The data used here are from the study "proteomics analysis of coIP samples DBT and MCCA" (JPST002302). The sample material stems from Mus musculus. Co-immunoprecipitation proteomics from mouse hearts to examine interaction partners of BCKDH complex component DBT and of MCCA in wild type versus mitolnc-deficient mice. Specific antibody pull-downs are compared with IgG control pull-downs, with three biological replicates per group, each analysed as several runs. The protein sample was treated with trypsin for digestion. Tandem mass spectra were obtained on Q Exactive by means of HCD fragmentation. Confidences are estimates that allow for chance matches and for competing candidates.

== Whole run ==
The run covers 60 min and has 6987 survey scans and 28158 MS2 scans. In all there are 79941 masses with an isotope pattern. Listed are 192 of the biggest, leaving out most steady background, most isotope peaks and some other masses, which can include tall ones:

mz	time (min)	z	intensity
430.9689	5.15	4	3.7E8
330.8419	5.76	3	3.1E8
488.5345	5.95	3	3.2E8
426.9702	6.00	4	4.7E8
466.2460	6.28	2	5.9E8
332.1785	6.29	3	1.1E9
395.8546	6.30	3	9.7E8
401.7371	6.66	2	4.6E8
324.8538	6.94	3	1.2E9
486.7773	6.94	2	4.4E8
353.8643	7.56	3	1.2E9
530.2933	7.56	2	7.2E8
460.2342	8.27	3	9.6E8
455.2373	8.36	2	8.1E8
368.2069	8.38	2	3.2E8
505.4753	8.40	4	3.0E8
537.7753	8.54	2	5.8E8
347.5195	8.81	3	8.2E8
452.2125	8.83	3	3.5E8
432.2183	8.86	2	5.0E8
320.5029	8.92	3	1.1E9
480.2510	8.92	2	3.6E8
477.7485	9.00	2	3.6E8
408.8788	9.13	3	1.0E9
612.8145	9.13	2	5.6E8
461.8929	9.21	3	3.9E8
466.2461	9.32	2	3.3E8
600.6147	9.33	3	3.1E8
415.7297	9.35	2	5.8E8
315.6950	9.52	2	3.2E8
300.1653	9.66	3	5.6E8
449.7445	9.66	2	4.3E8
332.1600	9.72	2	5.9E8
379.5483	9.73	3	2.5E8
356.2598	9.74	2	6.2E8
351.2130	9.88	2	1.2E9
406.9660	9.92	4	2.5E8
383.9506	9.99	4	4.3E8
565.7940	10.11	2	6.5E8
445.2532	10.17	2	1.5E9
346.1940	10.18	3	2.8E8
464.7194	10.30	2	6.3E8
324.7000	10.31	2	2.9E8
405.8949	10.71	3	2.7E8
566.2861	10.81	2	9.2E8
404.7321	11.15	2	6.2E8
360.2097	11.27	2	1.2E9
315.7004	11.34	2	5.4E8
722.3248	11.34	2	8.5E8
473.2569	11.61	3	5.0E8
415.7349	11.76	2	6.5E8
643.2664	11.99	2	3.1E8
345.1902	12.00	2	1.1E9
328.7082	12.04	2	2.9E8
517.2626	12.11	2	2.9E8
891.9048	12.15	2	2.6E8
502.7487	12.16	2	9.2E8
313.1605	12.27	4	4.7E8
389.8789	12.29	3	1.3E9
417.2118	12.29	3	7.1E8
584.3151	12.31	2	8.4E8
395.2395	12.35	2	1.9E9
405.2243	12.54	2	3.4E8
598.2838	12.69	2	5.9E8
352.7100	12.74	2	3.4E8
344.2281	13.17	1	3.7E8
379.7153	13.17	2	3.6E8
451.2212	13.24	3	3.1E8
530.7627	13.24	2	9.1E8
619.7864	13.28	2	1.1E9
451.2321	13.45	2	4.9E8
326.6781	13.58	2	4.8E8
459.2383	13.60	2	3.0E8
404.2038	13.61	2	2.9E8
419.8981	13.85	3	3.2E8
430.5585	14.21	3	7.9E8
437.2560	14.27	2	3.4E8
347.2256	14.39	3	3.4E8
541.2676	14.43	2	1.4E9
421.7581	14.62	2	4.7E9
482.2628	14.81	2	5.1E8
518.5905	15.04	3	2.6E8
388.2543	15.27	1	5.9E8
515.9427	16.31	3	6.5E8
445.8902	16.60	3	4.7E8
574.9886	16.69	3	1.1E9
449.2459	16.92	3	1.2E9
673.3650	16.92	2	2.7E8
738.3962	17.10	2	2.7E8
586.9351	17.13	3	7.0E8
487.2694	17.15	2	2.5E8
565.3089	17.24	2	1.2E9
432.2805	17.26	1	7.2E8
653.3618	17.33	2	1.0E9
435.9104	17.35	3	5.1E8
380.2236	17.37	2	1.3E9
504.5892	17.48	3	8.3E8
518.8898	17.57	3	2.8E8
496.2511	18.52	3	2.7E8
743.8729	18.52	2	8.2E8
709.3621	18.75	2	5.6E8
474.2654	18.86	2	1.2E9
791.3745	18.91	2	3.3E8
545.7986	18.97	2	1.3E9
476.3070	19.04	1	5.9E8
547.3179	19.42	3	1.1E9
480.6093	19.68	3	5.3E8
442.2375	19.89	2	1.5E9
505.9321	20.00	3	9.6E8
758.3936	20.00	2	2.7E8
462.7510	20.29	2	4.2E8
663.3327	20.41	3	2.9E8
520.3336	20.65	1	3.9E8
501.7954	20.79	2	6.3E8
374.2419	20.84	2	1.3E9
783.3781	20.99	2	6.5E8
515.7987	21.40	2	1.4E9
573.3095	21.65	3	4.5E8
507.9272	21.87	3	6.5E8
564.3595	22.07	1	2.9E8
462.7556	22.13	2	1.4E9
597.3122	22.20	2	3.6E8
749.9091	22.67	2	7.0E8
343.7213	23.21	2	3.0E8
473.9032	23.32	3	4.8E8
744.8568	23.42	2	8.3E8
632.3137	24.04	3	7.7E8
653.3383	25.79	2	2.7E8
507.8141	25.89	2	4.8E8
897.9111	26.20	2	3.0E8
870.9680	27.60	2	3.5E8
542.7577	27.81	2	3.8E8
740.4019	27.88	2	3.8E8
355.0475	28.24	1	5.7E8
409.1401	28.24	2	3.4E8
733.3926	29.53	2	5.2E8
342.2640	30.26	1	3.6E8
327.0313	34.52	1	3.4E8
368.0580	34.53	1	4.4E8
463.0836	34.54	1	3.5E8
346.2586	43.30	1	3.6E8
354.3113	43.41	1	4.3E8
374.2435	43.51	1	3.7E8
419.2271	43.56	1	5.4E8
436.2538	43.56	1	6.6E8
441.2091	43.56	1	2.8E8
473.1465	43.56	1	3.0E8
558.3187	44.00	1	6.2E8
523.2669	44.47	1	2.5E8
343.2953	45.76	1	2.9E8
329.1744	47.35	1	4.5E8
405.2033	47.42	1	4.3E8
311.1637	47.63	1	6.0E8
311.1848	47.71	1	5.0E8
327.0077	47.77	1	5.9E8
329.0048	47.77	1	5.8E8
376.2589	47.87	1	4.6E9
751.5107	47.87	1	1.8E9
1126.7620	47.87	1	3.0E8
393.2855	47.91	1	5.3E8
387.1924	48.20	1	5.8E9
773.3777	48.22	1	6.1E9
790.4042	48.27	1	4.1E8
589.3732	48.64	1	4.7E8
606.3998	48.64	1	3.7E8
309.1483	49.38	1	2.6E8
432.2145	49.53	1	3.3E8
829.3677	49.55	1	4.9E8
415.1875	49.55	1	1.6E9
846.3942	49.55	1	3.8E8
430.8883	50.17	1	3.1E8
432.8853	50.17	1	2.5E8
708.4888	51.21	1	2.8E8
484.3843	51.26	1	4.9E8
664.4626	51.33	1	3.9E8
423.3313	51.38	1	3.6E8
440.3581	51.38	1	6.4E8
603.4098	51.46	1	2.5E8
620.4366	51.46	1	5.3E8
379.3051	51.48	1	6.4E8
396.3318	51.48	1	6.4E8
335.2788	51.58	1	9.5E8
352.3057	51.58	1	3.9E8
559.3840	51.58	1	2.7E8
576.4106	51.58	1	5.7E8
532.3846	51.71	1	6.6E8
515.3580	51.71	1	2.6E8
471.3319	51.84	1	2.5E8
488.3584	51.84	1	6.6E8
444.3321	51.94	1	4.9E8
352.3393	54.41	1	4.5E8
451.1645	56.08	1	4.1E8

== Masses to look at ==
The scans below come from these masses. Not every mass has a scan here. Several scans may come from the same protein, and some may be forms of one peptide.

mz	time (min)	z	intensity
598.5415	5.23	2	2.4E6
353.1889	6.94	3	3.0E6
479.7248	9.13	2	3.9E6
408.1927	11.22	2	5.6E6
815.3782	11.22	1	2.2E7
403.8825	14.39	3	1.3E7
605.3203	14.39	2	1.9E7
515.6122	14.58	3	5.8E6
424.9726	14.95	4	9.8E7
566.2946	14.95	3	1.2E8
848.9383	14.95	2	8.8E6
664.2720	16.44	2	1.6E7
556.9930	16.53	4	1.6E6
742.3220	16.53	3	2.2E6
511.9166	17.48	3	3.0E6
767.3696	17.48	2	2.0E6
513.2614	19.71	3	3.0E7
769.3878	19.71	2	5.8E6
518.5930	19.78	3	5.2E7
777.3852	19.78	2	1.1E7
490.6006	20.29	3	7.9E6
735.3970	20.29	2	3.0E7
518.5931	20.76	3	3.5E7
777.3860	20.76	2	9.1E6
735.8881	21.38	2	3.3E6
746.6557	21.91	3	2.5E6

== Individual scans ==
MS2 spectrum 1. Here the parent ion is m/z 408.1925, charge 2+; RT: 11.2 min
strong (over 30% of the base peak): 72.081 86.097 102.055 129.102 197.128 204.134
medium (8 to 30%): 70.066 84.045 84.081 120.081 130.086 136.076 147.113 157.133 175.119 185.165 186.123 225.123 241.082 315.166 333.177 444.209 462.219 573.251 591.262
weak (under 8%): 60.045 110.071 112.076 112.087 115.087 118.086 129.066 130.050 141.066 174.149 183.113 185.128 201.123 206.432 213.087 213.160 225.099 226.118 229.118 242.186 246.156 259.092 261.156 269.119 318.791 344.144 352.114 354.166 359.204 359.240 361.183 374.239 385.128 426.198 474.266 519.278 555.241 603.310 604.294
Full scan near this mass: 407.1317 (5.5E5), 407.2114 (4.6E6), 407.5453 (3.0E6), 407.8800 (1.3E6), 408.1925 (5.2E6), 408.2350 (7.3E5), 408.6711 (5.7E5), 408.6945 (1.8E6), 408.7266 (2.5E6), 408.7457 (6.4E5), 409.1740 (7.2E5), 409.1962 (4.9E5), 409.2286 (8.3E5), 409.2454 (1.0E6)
ID: (pyro)-QLEEEGK
Confidence: 98%
Runners-up: none found
Labelled peaks: 86.10 is imm L/I, 197.13 is a2, 102.06 is imm E, 204.13 is y2, 129.10 is y1-H2O, 84.05 is a1, 84.08 is imm K-NH3, 315.17 is y3-H2O, 147.11 is y1, 241.08 is internal EE-H2O, 225.12 is b2, 333.18 is y3, 462.22 is y4, 573.25 is y5-H2O, 444.21 is y4-H2O, 130.09 is y1-NH3, 591.26 is y5, 186.12 is y2-H2O, 259.09 is internal EE, 354.17 is b3

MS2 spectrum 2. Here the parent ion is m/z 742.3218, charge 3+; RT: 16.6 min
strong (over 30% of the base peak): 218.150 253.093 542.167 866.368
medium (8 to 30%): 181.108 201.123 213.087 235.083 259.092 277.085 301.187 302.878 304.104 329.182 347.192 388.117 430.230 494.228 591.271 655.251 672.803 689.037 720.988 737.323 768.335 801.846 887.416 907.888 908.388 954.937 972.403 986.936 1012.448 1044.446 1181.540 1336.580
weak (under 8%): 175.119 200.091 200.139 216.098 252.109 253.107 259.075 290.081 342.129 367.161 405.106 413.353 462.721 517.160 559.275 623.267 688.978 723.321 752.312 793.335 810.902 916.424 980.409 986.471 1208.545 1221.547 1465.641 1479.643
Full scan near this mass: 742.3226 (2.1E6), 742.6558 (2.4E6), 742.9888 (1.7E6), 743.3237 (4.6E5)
ID: unassigned

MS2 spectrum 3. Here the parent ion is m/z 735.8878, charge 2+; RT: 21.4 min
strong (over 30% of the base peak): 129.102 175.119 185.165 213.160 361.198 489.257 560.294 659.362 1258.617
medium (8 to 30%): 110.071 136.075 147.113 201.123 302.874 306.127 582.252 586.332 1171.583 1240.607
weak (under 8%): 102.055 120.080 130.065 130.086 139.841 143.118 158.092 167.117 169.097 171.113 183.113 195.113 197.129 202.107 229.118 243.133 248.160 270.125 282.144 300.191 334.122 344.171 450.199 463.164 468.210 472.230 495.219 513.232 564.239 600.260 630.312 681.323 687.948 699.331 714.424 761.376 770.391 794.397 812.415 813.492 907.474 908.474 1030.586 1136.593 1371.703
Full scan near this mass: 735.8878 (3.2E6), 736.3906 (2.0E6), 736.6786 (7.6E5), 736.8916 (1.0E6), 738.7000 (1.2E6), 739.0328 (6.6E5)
ID: VLSKAN(-nh3)SEVAQWR
Confidence: 60%
Runners-up: none found
Labelled peaks: 1258.62 is y11, 185.17 is a2, 560.29 is y4, 659.36 is y5, 175.12 is y1, 361.20 is y2, 489.26 is y3, 213.16 is b2, 1171.58 is y10, 1240.61 is y11-H2O, 201.12 is internal LS, 102.06 is imm E, 1371.70 is y12, 794.40 is b8-H2O, 812.42 is b8, 770.39 is y6-H2O, 344.17 is y2-NH3, 143.12 is internal VA-CO, 183.11 is internal LS-H2O, 229.12 is internal EV, 300.19 is b3, 158.09 is y1-NH3, 171.11 is internal VA, 472.23 is y3-NH3

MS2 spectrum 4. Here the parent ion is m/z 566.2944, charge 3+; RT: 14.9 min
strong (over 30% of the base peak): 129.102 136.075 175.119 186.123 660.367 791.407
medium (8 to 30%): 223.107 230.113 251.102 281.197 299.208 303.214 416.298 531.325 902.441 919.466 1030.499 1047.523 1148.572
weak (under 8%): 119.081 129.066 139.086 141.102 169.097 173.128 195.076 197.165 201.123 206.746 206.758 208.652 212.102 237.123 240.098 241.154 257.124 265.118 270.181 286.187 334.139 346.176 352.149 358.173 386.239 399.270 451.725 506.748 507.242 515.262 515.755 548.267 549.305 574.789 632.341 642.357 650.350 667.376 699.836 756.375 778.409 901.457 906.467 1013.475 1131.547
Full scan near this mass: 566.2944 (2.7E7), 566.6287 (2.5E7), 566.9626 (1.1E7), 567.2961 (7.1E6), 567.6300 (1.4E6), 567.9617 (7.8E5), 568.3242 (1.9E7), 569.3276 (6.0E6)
ID: GKLSYTQQMEDLKR
Confidence: 99%
Runners-up: none found
Labelled peaks: 791.41 is y6, 660.37 is y5, 186.12 is b2, 175.12 is y1, 136.08 is imm Y, 416.30 is y3, 919.47 is y7, 531.33 is y4, 223.11 is internal SY-CO, 281.20 is b3-H2O, 902.44 is y7-NH3, 299.21 is b3, 1148.57 is y9, 230.11 is internal TQ, 1047.52 is y8, 251.10 is internal SY, 303.21 is y2, 1030.50 is y8-NH3, 169.10 is b2-NH3, 515.76 is y8-NH3++, 901.46 is y7-H2O, 574.79 is y9++, 642.36 is y5-H2O, 141.10 is b3-H2O++, 201.12 is internal LS, 549.31 is b5, 386.24 is b4, 778.41 is b7, 632.34 is b6-H2O, 699.84 is y11++, 451.73 is y7-NH3++, 237.12 is internal YT-CO, 515.26 is y8-H2O++, 334.14 is internal SYT-H2O, 212.10 is internal TQ-H2O, 650.35 is b6, 265.12 is internal YT, 173.13 is internal LS-CO, 756.38 is y12++, 1131.55 is y9-NH3, 286.19 is y2-NH3, 257.12 is internal QQ, 208.65 is y3++, 352.15 is internal SYT, 399.27 is y3-NH3, 358.17 is internal TQQ, 906.47 is b8

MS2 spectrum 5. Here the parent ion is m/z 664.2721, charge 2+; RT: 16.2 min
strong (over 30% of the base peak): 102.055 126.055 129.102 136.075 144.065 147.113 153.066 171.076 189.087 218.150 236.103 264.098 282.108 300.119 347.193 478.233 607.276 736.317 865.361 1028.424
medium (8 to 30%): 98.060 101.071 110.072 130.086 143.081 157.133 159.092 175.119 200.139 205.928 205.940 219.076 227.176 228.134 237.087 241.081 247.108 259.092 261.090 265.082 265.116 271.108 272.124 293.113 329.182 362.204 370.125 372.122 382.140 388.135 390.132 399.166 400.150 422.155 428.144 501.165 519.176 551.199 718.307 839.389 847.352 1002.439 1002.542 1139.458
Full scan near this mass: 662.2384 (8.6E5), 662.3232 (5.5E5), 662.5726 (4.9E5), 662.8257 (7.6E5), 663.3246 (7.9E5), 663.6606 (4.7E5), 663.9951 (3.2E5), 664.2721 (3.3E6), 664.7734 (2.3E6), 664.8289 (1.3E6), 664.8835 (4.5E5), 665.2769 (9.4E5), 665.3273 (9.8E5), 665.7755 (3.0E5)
ID: (ac)-EQYEEEMEAK
Confidence: 90%
Runners-up: none found
Labelled peaks: 1028.42 is y8, 865.36 is y7, 136.08 is imm Y, 300.12 is b2, 736.32 is y6, 218.15 is y2, 144.07 is a1, 282.11 is b2-H2O, 478.23 is y4, 607.28 is y5, 147.11 is y1, 129.10 is y1-H2O, 347.19 is y3, 102.06 is imm E, 241.08 is internal EE-H2O, 259.09 is internal EE, 329.18 is y3-H2O, 847.35 is y7-H2O, 261.09 is internal EM, 130.09 is y1-NH3, 293.11 is internal YE, 388.14 is internal EEE, 718.31 is y6-H2O, 272.12 is a2, 372.12 is internal EEM-H2O, 390.13 is internal EEM, 370.13 is internal EEE-H2O, 101.07 is imm Q, 519.18 is internal EEEM, 551.20 is internal YEEE, 265.12 is internal YE-CO, 422.16 is internal YEE, 1139.46 is y9-NH3, 200.14 is y2-H2O

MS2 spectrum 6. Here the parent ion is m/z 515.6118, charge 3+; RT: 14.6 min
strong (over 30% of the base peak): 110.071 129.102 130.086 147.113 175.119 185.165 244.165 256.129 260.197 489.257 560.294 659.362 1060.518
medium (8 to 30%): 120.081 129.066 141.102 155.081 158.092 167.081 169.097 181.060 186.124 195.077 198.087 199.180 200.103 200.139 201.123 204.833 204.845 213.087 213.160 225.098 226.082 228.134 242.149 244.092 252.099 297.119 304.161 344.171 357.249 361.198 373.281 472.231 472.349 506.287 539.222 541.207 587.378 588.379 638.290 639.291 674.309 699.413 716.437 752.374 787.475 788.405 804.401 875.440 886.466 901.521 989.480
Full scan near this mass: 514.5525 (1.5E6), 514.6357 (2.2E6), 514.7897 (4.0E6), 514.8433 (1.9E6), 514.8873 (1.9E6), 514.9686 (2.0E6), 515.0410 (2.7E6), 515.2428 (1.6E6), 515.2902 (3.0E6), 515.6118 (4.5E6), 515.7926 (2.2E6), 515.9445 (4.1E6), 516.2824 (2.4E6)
ID: VLSK(cam)ANSEVAQWR
Confidence: 75%
Runners-up: none found
Labelled peaks: 560.29 is y4, 659.36 is y5, 185.17 is a2, 175.12 is y1, 1060.52 is y9, 489.26 is y3, 989.48 is y8, 361.20 is y2, 213.16 is b2, 344.17 is y2-NH3, 788.41 is y6, 875.44 is y7, 158.09 is y1-NH3, 886.47 is b8, 472.23 is y3-NH3

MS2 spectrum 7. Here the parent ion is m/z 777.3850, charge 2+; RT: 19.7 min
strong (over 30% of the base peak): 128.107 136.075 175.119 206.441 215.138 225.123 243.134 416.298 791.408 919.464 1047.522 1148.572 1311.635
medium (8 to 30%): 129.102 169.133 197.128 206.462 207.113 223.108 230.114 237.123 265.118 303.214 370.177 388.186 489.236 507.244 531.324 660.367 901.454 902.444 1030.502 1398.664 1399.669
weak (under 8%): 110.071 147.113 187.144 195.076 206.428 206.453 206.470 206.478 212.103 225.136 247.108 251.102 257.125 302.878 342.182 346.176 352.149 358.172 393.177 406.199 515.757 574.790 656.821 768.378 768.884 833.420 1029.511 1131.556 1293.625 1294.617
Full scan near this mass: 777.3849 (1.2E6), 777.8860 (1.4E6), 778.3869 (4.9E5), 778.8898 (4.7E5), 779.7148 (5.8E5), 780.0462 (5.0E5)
Compared with scan 4, this peptide measures about 143.11 Da lighter. Shared peaks include scan 4's y3, y4, y5, y6, y7, y8, y9 and y9++. Shifted by that mass: that scan's b4 to 243.13 (b2 here), b5 to 406.20 (b3 here), b6 to 507.24 (b4 here).
ID: (ac)-LSYTQQMEDLKR
Confidence: 90%
Runners-up: none found
Labelled peaks: 225.12 is b2-H2O, 128.11 is a1, 136.08 is imm Y, 791.41 is y6, 1148.57 is y9, 175.12 is y1, 919.46 is y7, 243.13 is b2, 1047.52 is y8, 416.30 is y3, 1311.64 is y10, 215.14 is a2, 388.19 is b3-H2O, 660.37 is y5, 1030.50 is y8-NH3, 531.32 is y4, 902.44 is y7-NH3, 1399.67 is y11 M+1, 1398.66 is y11, 489.24 is b4-H2O, 230.11 is internal TQ, 223.11 is internal SY-CO, 901.45 is y7-H2O, 507.24 is b4, 303.21 is y2, 265.12 is internal YT, 237.12 is internal YT-CO, 515.76 is y8-NH3++, 1294.62 is y10-NH3, 574.79 is y9++, 247.11 is internal YT-H2O, 1029.51 is y8-H2O, 1293.63 is y10-H2O, 406.20 is b3, 257.13 is internal QQ, 251.10 is internal SY, 768.88 is precursor-H2O++ M+1, 358.17 is internal TQQ, 352.15 is internal SYT, 393.18 is internal YTQ, 768.38 is precursor-H2O++, 212.10 is internal TQ-H2O

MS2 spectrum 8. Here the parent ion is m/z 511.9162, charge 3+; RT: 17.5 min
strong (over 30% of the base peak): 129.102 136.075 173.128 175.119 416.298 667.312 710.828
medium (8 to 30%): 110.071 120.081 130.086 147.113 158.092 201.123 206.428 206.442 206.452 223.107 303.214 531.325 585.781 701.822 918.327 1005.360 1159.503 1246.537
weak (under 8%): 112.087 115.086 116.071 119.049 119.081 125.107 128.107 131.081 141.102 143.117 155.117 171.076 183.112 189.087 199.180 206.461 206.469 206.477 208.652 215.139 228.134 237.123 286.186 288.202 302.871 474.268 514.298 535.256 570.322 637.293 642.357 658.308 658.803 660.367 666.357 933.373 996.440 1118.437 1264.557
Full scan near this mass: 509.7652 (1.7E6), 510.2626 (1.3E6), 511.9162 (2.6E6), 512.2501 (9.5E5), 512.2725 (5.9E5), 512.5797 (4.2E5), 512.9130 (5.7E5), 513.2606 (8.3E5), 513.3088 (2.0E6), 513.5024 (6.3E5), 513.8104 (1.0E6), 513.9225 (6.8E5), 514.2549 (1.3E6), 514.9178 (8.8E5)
Against scan 7, this peptide measures about 20.03 Da lighter. Shared peaks include that scan's y1, y2, y3 and y4.
ID: LSYTQQMEDLKR and a sodium ion in place of a proton (+21.982 Da), position not fixed by the fragments
Confidence: 90%
Runners-up: none found
Labelled peaks: 175.12 is y1, 710.83 is y11++, 136.08 is imm Y, 416.30 is y3, 667.31 is y10++, 173.13 is a2, 201.12 is b2, 531.33 is y4, 585.78 is y9++, 303.21 is y2, 158.09 is y1-NH3, 701.82 is y11-H2O++, 112.09 is imm R-NH3, 535.26 is y8++, 658.80 is y10-NH3++, 514.30 is y4-NH3, 208.65 is y3++, 286.19 is y2-NH3, 658.31 is y10-H2O++, 183.11 is b2-H2O, 1118.44 is b9

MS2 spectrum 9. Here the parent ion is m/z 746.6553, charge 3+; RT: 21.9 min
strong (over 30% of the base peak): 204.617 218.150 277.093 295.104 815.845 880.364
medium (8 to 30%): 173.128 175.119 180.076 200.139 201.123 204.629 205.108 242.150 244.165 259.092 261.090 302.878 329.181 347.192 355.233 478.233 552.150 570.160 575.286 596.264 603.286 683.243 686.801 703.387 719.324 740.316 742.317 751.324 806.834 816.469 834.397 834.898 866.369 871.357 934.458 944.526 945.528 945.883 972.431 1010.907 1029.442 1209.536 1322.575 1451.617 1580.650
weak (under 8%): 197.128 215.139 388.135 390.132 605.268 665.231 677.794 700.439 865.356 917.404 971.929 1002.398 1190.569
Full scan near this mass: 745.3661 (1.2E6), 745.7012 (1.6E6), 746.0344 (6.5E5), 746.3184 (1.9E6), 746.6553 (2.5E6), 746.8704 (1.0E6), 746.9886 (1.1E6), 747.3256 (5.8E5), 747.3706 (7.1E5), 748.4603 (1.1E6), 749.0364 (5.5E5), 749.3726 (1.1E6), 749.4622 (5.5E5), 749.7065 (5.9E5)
ID: (carb)-HDC(cam)DLLREQYEEEMEAK
Confidence: 40%
Runners-up: none found
Labelled peaks: 218.15 is y2, 329.18 is y3-H2O, 478.23 is y4, 1029.44 is y16++, 200.14 is y2-H2O, 201.12 is y2-NH3, 347.19 is y3, 834.90 is y13++ M+1, 1010.91 is b15++, 834.40 is y13++, 390.13 is internal EEM, 388.14 is internal EEE, 865.36 is y7, 971.93 is y15++, 1002.40 is b15-NH3++

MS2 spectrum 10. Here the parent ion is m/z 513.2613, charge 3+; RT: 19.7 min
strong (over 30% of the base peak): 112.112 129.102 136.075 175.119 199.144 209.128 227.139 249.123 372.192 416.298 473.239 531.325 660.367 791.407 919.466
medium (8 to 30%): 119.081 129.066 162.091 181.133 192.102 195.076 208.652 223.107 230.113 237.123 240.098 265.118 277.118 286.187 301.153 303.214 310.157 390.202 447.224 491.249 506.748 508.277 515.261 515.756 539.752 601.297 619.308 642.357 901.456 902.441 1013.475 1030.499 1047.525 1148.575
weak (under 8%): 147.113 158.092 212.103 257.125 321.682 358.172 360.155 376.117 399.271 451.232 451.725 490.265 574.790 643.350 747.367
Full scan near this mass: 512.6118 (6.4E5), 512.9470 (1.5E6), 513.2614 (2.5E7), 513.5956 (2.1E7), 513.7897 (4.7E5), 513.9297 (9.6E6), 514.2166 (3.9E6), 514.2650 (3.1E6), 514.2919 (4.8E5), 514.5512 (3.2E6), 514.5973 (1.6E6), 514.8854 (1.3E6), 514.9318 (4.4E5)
Relative to scan 8, the neutral mass is about 4.04 Da heavier. Recurring here: scan 8's y1, y2, y3, y3++ and y4.
ID: (+26)-LSYTQQMEDLKR
Confidence: 90%
Runners-up: none found
Labelled peaks: 199.14 is a2, 660.37 is y5, 175.12 is y1, 791.41 is y6, 227.14 is b2, 416.30 is y3, 531.33 is y4, 136.08 is imm Y, 209.13 is b2-H2O, 473.24 is b4-H2O, 919.47 is y7, 372.19 is b3-H2O, 112.11 is a1, 491.25 is b4, 902.44 is y7-NH3, 390.20 is b3, 303.21 is y2, 230.11 is internal TQ, 642.36 is y5-H2O, 237.12 is internal YT-CO, 515.76 is y8-NH3++, 1047.53 is y8, 265.12 is internal YT, 1030.50 is y8-NH3, 286.19 is y2-NH3, 619.31 is b5, 515.26 is y8-H2O++, 901.46 is y7-H2O, 601.30 is b5-H2O, 208.65 is y3++, 1148.58 is y9, 376.12 is internal MED, 399.27 is y3-NH3, 212.10 is internal TQ-H2O, 358.17 is internal TQQ, 451.73 is y7-NH3++, 747.37 is b6, 574.79 is y9++, 321.68 is y5-H2O++, 158.09 is y1-NH3, 257.13 is internal QQ, 451.23 is y7-H2O++

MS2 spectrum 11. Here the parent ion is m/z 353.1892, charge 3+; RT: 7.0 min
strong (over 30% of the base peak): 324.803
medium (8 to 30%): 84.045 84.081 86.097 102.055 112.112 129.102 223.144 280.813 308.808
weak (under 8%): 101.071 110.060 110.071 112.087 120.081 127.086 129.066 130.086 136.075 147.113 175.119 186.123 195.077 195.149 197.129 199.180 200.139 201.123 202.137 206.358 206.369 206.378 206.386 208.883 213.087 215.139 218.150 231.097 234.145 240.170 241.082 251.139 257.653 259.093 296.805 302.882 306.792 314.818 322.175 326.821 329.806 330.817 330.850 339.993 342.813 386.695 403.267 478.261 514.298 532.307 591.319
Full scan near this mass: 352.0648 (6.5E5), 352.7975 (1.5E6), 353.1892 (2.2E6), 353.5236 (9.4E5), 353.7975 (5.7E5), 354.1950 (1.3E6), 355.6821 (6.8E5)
ID: (+26)-QLEEEGKAK
Confidence: 65%
Runners-up: none found
Labelled peaks: 86.10 is imm L/I, 84.08 is imm K-NH3, 129.10 is y1-H2O, 84.05 is imm E-H2O, 102.06 is imm E, 147.11 is y1, 218.15 is y2, 130.09 is y1-NH3, 403.27 is y4, 127.09 is a1, 386.70 is y7-H2O++, 240.17 is a2, 532.31 is y5, 322.18 is y6-H2O++, 201.12 is y2-NH3, 202.14 is y4++, 514.30 is y5-H2O, 200.14 is y2-H2O, 251.14 is b2-NH3, 101.07 is imm Q, 257.65 is y5-H2O++

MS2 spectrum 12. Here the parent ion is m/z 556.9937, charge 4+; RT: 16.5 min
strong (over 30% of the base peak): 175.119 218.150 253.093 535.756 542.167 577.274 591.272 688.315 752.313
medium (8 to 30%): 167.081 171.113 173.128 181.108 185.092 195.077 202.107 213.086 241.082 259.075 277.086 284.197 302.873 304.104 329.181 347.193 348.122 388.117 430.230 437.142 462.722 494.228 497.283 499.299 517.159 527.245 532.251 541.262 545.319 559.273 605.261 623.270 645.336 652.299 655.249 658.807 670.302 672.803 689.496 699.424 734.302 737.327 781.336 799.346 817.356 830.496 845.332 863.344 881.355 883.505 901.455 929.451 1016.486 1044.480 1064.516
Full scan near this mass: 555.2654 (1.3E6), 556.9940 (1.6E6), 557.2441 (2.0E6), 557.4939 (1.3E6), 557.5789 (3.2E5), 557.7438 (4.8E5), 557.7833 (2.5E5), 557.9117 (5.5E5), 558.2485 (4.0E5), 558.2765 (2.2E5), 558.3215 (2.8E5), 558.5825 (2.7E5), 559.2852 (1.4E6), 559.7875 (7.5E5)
ID: HDC(pam)DLLREQYEEEM(ox)EAK
Confidence: 75%
Runners-up: none found
Labelled peaks: 591.27 is b9++, 542.17 is b4, 253.09 is b2, 752.31 is y6, 577.27 is internal REQY, 688.32 is y6-CH4SO, 218.15 is y2, 623.27 is y5, 329.18 is y3-H2O, 655.25 is b5, 494.23 is y4, 672.80 is b10++, 430.23 is y4-CH4SO, 734.30 is y6-H2O, 559.27 is y5-CH4SO, 277.09 is internal EM(ox), 527.25 is b8++, 863.34 is y7-H2O, 462.72 is b7++, 259.08 is internal EM(ox)-H2O, 737.33 is b11++, 347.19 is y3, 817.36 is y7-CH4SO, 881.36 is y7, 605.26 is y5-H2O, 348.12 is internal M(ox)EA

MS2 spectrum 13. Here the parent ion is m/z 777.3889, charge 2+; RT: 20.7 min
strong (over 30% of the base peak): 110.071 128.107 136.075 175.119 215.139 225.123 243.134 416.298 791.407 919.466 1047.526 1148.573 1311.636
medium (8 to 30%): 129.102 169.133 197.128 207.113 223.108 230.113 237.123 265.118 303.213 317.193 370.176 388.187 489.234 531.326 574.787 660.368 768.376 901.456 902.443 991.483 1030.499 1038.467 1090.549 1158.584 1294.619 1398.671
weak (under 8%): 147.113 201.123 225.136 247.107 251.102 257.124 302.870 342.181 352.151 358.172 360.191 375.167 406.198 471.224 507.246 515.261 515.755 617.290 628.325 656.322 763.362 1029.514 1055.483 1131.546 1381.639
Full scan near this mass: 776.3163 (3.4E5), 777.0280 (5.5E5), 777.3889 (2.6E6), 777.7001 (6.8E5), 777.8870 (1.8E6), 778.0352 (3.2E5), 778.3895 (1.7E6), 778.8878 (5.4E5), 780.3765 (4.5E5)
Same precursor as scan 7. Recurring here: scan 7's y5, y6, y7, y8, y9, y9++, y10 and y11.
ID: (ac)-LSYTQQMEDLKR
Confidence: 90%
Runners-up: none found
Labelled peaks: 225.12 is b2-H2O, 128.11 is a1, 1148.57 is y9, 791.41 is y6, 136.08 is imm Y, 919.47 is y7, 175.12 is y1, 1047.53 is y8, 1311.64 is y10, 243.13 is b2, 416.30 is y3, 215.14 is a2, 388.19 is b3-H2O, 660.37 is y5, 1398.67 is y11, 1030.50 is y8-NH3, 531.33 is y4, 902.44 is y7-NH3, 901.46 is y7-H2O, 489.23 is b4-H2O, 303.21 is y2, 768.38 is precursor-H2O++, 265.12 is internal YT, 230.11 is internal TQ, 223.11 is internal SY-CO, 1294.62 is y10-NH3, 237.12 is internal YT-CO, 574.79 is y9++, 507.25 is b4, 1131.55 is y9-NH3, 1029.51 is y8-H2O, 515.26 is y8-H2O++, 251.10 is internal SY, 763.36 is b6, 515.76 is y8-NH3++, 247.11 is internal YT-H2O, 406.20 is b3, 358.17 is internal TQQ, 1381.64 is y11-NH3, 352.15 is internal SYT, 656.32 is y10++, 257.12 is internal QQ, 617.29 is b5-H2O

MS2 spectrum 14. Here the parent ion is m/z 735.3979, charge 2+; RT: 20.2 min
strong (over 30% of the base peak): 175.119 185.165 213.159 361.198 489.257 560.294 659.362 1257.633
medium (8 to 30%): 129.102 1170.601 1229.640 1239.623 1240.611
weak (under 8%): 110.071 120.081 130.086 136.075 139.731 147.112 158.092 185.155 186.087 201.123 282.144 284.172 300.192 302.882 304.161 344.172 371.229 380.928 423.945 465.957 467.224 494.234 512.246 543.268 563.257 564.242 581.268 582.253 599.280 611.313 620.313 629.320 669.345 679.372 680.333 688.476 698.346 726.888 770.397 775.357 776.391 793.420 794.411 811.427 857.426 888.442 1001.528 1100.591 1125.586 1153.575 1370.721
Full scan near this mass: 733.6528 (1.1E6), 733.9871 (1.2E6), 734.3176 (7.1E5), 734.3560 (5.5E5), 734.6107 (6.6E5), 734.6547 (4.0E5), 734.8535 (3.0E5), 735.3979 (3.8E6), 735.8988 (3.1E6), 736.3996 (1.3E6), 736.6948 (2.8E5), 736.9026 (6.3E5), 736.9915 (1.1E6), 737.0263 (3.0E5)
ID: VLSKANSE(-h2o)VAQWR
Confidence: 85%
Runners-up: VLSKANS(-h2o)EVAQWR 5%
Labelled peaks for the first candidate: 560.29 is y4, 185.17 is a2, 1257.63 is y11, 659.36 is y5, 361.20 is y2, 489.26 is y3, 213.16 is b2, 175.12 is y1, 1170.60 is y10, 1240.61 is y11-NH3, 1239.62 is y11-H2O, 770.40 is y6, 344.17 is y2-NH3, 1370.72 is y12, 158.09 is y1-NH3, 811.43 is b8, 793.42 is b8-H2O, 186.09 is internal AN, 201.12 is internal LS, 300.19 is b3, 620.31 is y11-H2O++, 794.41 is b8-NH3, 726.89 is precursor-NH3++, 543.27 is y4-NH3, 857.43 is y7, 629.32 is y11++, 282.14 is internal E(-h2o)VA, 1153.58 is y10-NH3

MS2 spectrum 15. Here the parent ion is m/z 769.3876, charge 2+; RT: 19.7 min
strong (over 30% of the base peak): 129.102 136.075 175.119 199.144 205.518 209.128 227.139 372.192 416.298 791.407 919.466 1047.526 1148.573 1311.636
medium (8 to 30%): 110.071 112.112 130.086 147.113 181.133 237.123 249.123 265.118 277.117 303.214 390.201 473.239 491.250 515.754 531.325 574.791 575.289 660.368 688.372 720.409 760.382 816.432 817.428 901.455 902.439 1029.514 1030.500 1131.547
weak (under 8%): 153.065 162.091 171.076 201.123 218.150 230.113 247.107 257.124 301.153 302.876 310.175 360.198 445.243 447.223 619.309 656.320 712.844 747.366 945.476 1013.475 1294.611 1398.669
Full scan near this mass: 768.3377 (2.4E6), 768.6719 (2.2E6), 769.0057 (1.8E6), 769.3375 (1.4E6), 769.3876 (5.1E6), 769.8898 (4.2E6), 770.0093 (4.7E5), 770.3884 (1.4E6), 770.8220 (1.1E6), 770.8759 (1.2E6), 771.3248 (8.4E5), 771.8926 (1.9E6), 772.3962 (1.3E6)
Same neutral mass as scan 10, at another charge and at about the same time. The peaks in common include that scan's y3, y4, y5, y6, y7, y8, y9 and y9++.
ID: (+26)-LSYTQQMEDLKR
Confidence: 90%
Runners-up: none found
Labelled peaks: 227.14 is b2, 209.13 is b2-H2O, 199.14 is a2, 1148.57 is y9, 791.41 is y6, 1047.53 is y8, 175.12 is y1, 919.47 is y7, 136.08 is imm Y, 1311.64 is y10, 416.30 is y3, 372.19 is b3-H2O, 660.37 is y5, 1030.50 is y8-NH3, 473.24 is b4-H2O, 902.44 is y7-NH3, 390.20 is b3, 491.25 is b4, 112.11 is a1, 531.33 is y4, 901.46 is y7-H2O, 265.12 is internal YT, 303.21 is y2, 515.75 is y8-NH3++, 1131.55 is y9-NH3, 574.79 is y9++, 760.38 is precursor-H2O++, 237.12 is internal YT-CO, 1029.51 is y8-H2O, 1294.61 is y10-NH3, 230.11 is internal TQ, 1398.67 is y11, 747.37 is b6, 656.32 is y10++, 247.11 is internal YT-H2O, 619.31 is b5, 257.12 is internal QQ

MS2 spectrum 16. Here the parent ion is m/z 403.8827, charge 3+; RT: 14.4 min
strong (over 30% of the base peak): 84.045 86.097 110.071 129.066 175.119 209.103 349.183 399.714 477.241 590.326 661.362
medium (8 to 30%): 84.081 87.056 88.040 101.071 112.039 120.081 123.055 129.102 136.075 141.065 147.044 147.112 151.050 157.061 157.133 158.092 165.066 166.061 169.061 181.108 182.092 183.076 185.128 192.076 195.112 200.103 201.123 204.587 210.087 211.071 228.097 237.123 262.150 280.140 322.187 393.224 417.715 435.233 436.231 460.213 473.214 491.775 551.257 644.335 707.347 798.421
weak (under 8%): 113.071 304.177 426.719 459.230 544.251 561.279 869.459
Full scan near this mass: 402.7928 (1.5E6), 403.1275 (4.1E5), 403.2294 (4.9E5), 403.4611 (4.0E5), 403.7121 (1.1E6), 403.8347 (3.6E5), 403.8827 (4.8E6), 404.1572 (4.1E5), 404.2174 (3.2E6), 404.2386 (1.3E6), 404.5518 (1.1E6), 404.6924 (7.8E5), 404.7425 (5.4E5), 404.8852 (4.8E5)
ID: (ac)-NALAHALQSSR
Confidence: 85%
Runners-up: none found
Labelled peaks: 661.36 is y6, 86.10 is imm L/I, 110.07 is imm H, 209.10 is internal AH, 399.71 is y7++, 590.33 is y5, 477.24 is y4, 349.18 is y3, 175.12 is y1, 84.05 is imm Q-NH3, 129.07 is a1, 435.23 is y8++, 200.10 is a2, 181.11 is internal AH-CO, 322.19 is internal LAH, 101.07 is imm Q, 157.13 is internal AL-CO, 460.21 is y4-NH3, 280.14 is internal AHA, 798.42 is y7, 228.10 is b2, 158.09 is y1-NH3, 393.22 is internal ALAH, 491.78 is y9++, 157.06 is b1, 185.13 is internal AL, 210.09 is b2-H2O, 262.15 is y2, 87.06 is imm N, 644.34 is y6-NH3, 211.07 is b2-NH3, 459.23 is y4-H2O, 869.46 is y8, 426.72 is y8-NH3++

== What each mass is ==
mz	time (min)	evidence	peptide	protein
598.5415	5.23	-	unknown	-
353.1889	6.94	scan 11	(+26)-QLEEEGKAK (uncertain)	Myh6, if the peptide is right
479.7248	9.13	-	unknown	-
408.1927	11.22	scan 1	(pyro)-QLEEEGK	Myh6
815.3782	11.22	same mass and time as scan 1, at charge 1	(pyro)-QLEEEGK	Myh6
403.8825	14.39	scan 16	(ac)-NALAHALQSSR	Myh6 (or a close relative)
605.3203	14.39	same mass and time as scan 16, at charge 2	(ac)-NALAHALQSSR	Myh6 (or a close relative)
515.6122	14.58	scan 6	VLSK(cam)ANSEVAQWR (uncertain)	Myh6 (or a close relative), if the peptide is right
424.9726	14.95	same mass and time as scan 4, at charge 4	GKLSYTQQMEDLKR	Myh6
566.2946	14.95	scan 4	GKLSYTQQMEDLKR	Myh6
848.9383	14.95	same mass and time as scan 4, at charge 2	GKLSYTQQMEDLKR	Myh6
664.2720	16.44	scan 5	(ac)-EQYEEEMEAK	Myh6
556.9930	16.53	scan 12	HDC(pam)DLLREQYEEEM(ox)EAK (uncertain)	Myh6, if the peptide is right
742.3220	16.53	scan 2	unknown	-
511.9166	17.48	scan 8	LSYTQQMEDLKR and a sodium ion in place of a proton (+21.982 Da), position not fixed by the fragments	Myh6
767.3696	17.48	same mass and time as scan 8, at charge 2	LSYTQQMEDLKR plus a sodium ion in place of a proton (+21.982 Da), site not determined	Myh6
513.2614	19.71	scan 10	(+26)-LSYTQQMEDLKR	Myh6
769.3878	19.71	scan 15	(+26)-LSYTQQMEDLKR	Myh6
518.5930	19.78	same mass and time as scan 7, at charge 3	(ac)-LSYTQQMEDLKR	Myh6
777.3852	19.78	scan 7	(ac)-LSYTQQMEDLKR	Myh6
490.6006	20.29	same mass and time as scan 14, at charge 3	VLSKANSE(-h2o)VAQWR (site uncertain)	Myh6 (or a close relative)
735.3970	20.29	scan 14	VLSKANSE(-h2o)VAQWR (site uncertain)	Myh6 (or a close relative)
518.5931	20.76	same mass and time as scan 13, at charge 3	(ac)-LSYTQQMEDLKR	Myh6
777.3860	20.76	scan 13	(ac)-LSYTQQMEDLKR	Myh6
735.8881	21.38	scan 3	VLSKAN(-nh3)SEVAQWR (uncertain)	Myh6 (or a close relative), if the peptide is right
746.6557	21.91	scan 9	(carb)-HDC(cam)DLLREQYEEEMEAK (only a guess)	Myh6, if the peptide is right

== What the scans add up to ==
- Scans 1, 4, 5, 7, 8, 10, 13, 14, 15 and 16: 6 peptides of Myosin-6 (Myh6, Q02566). These scans cover residues 1306-1326, 1329-1339, 1347-1356 and 1362-1374 of its 1938 residues. 2 of the peptides could also come from a close relative. Scans 3, 6, 9, 11 and 12 may belong here too.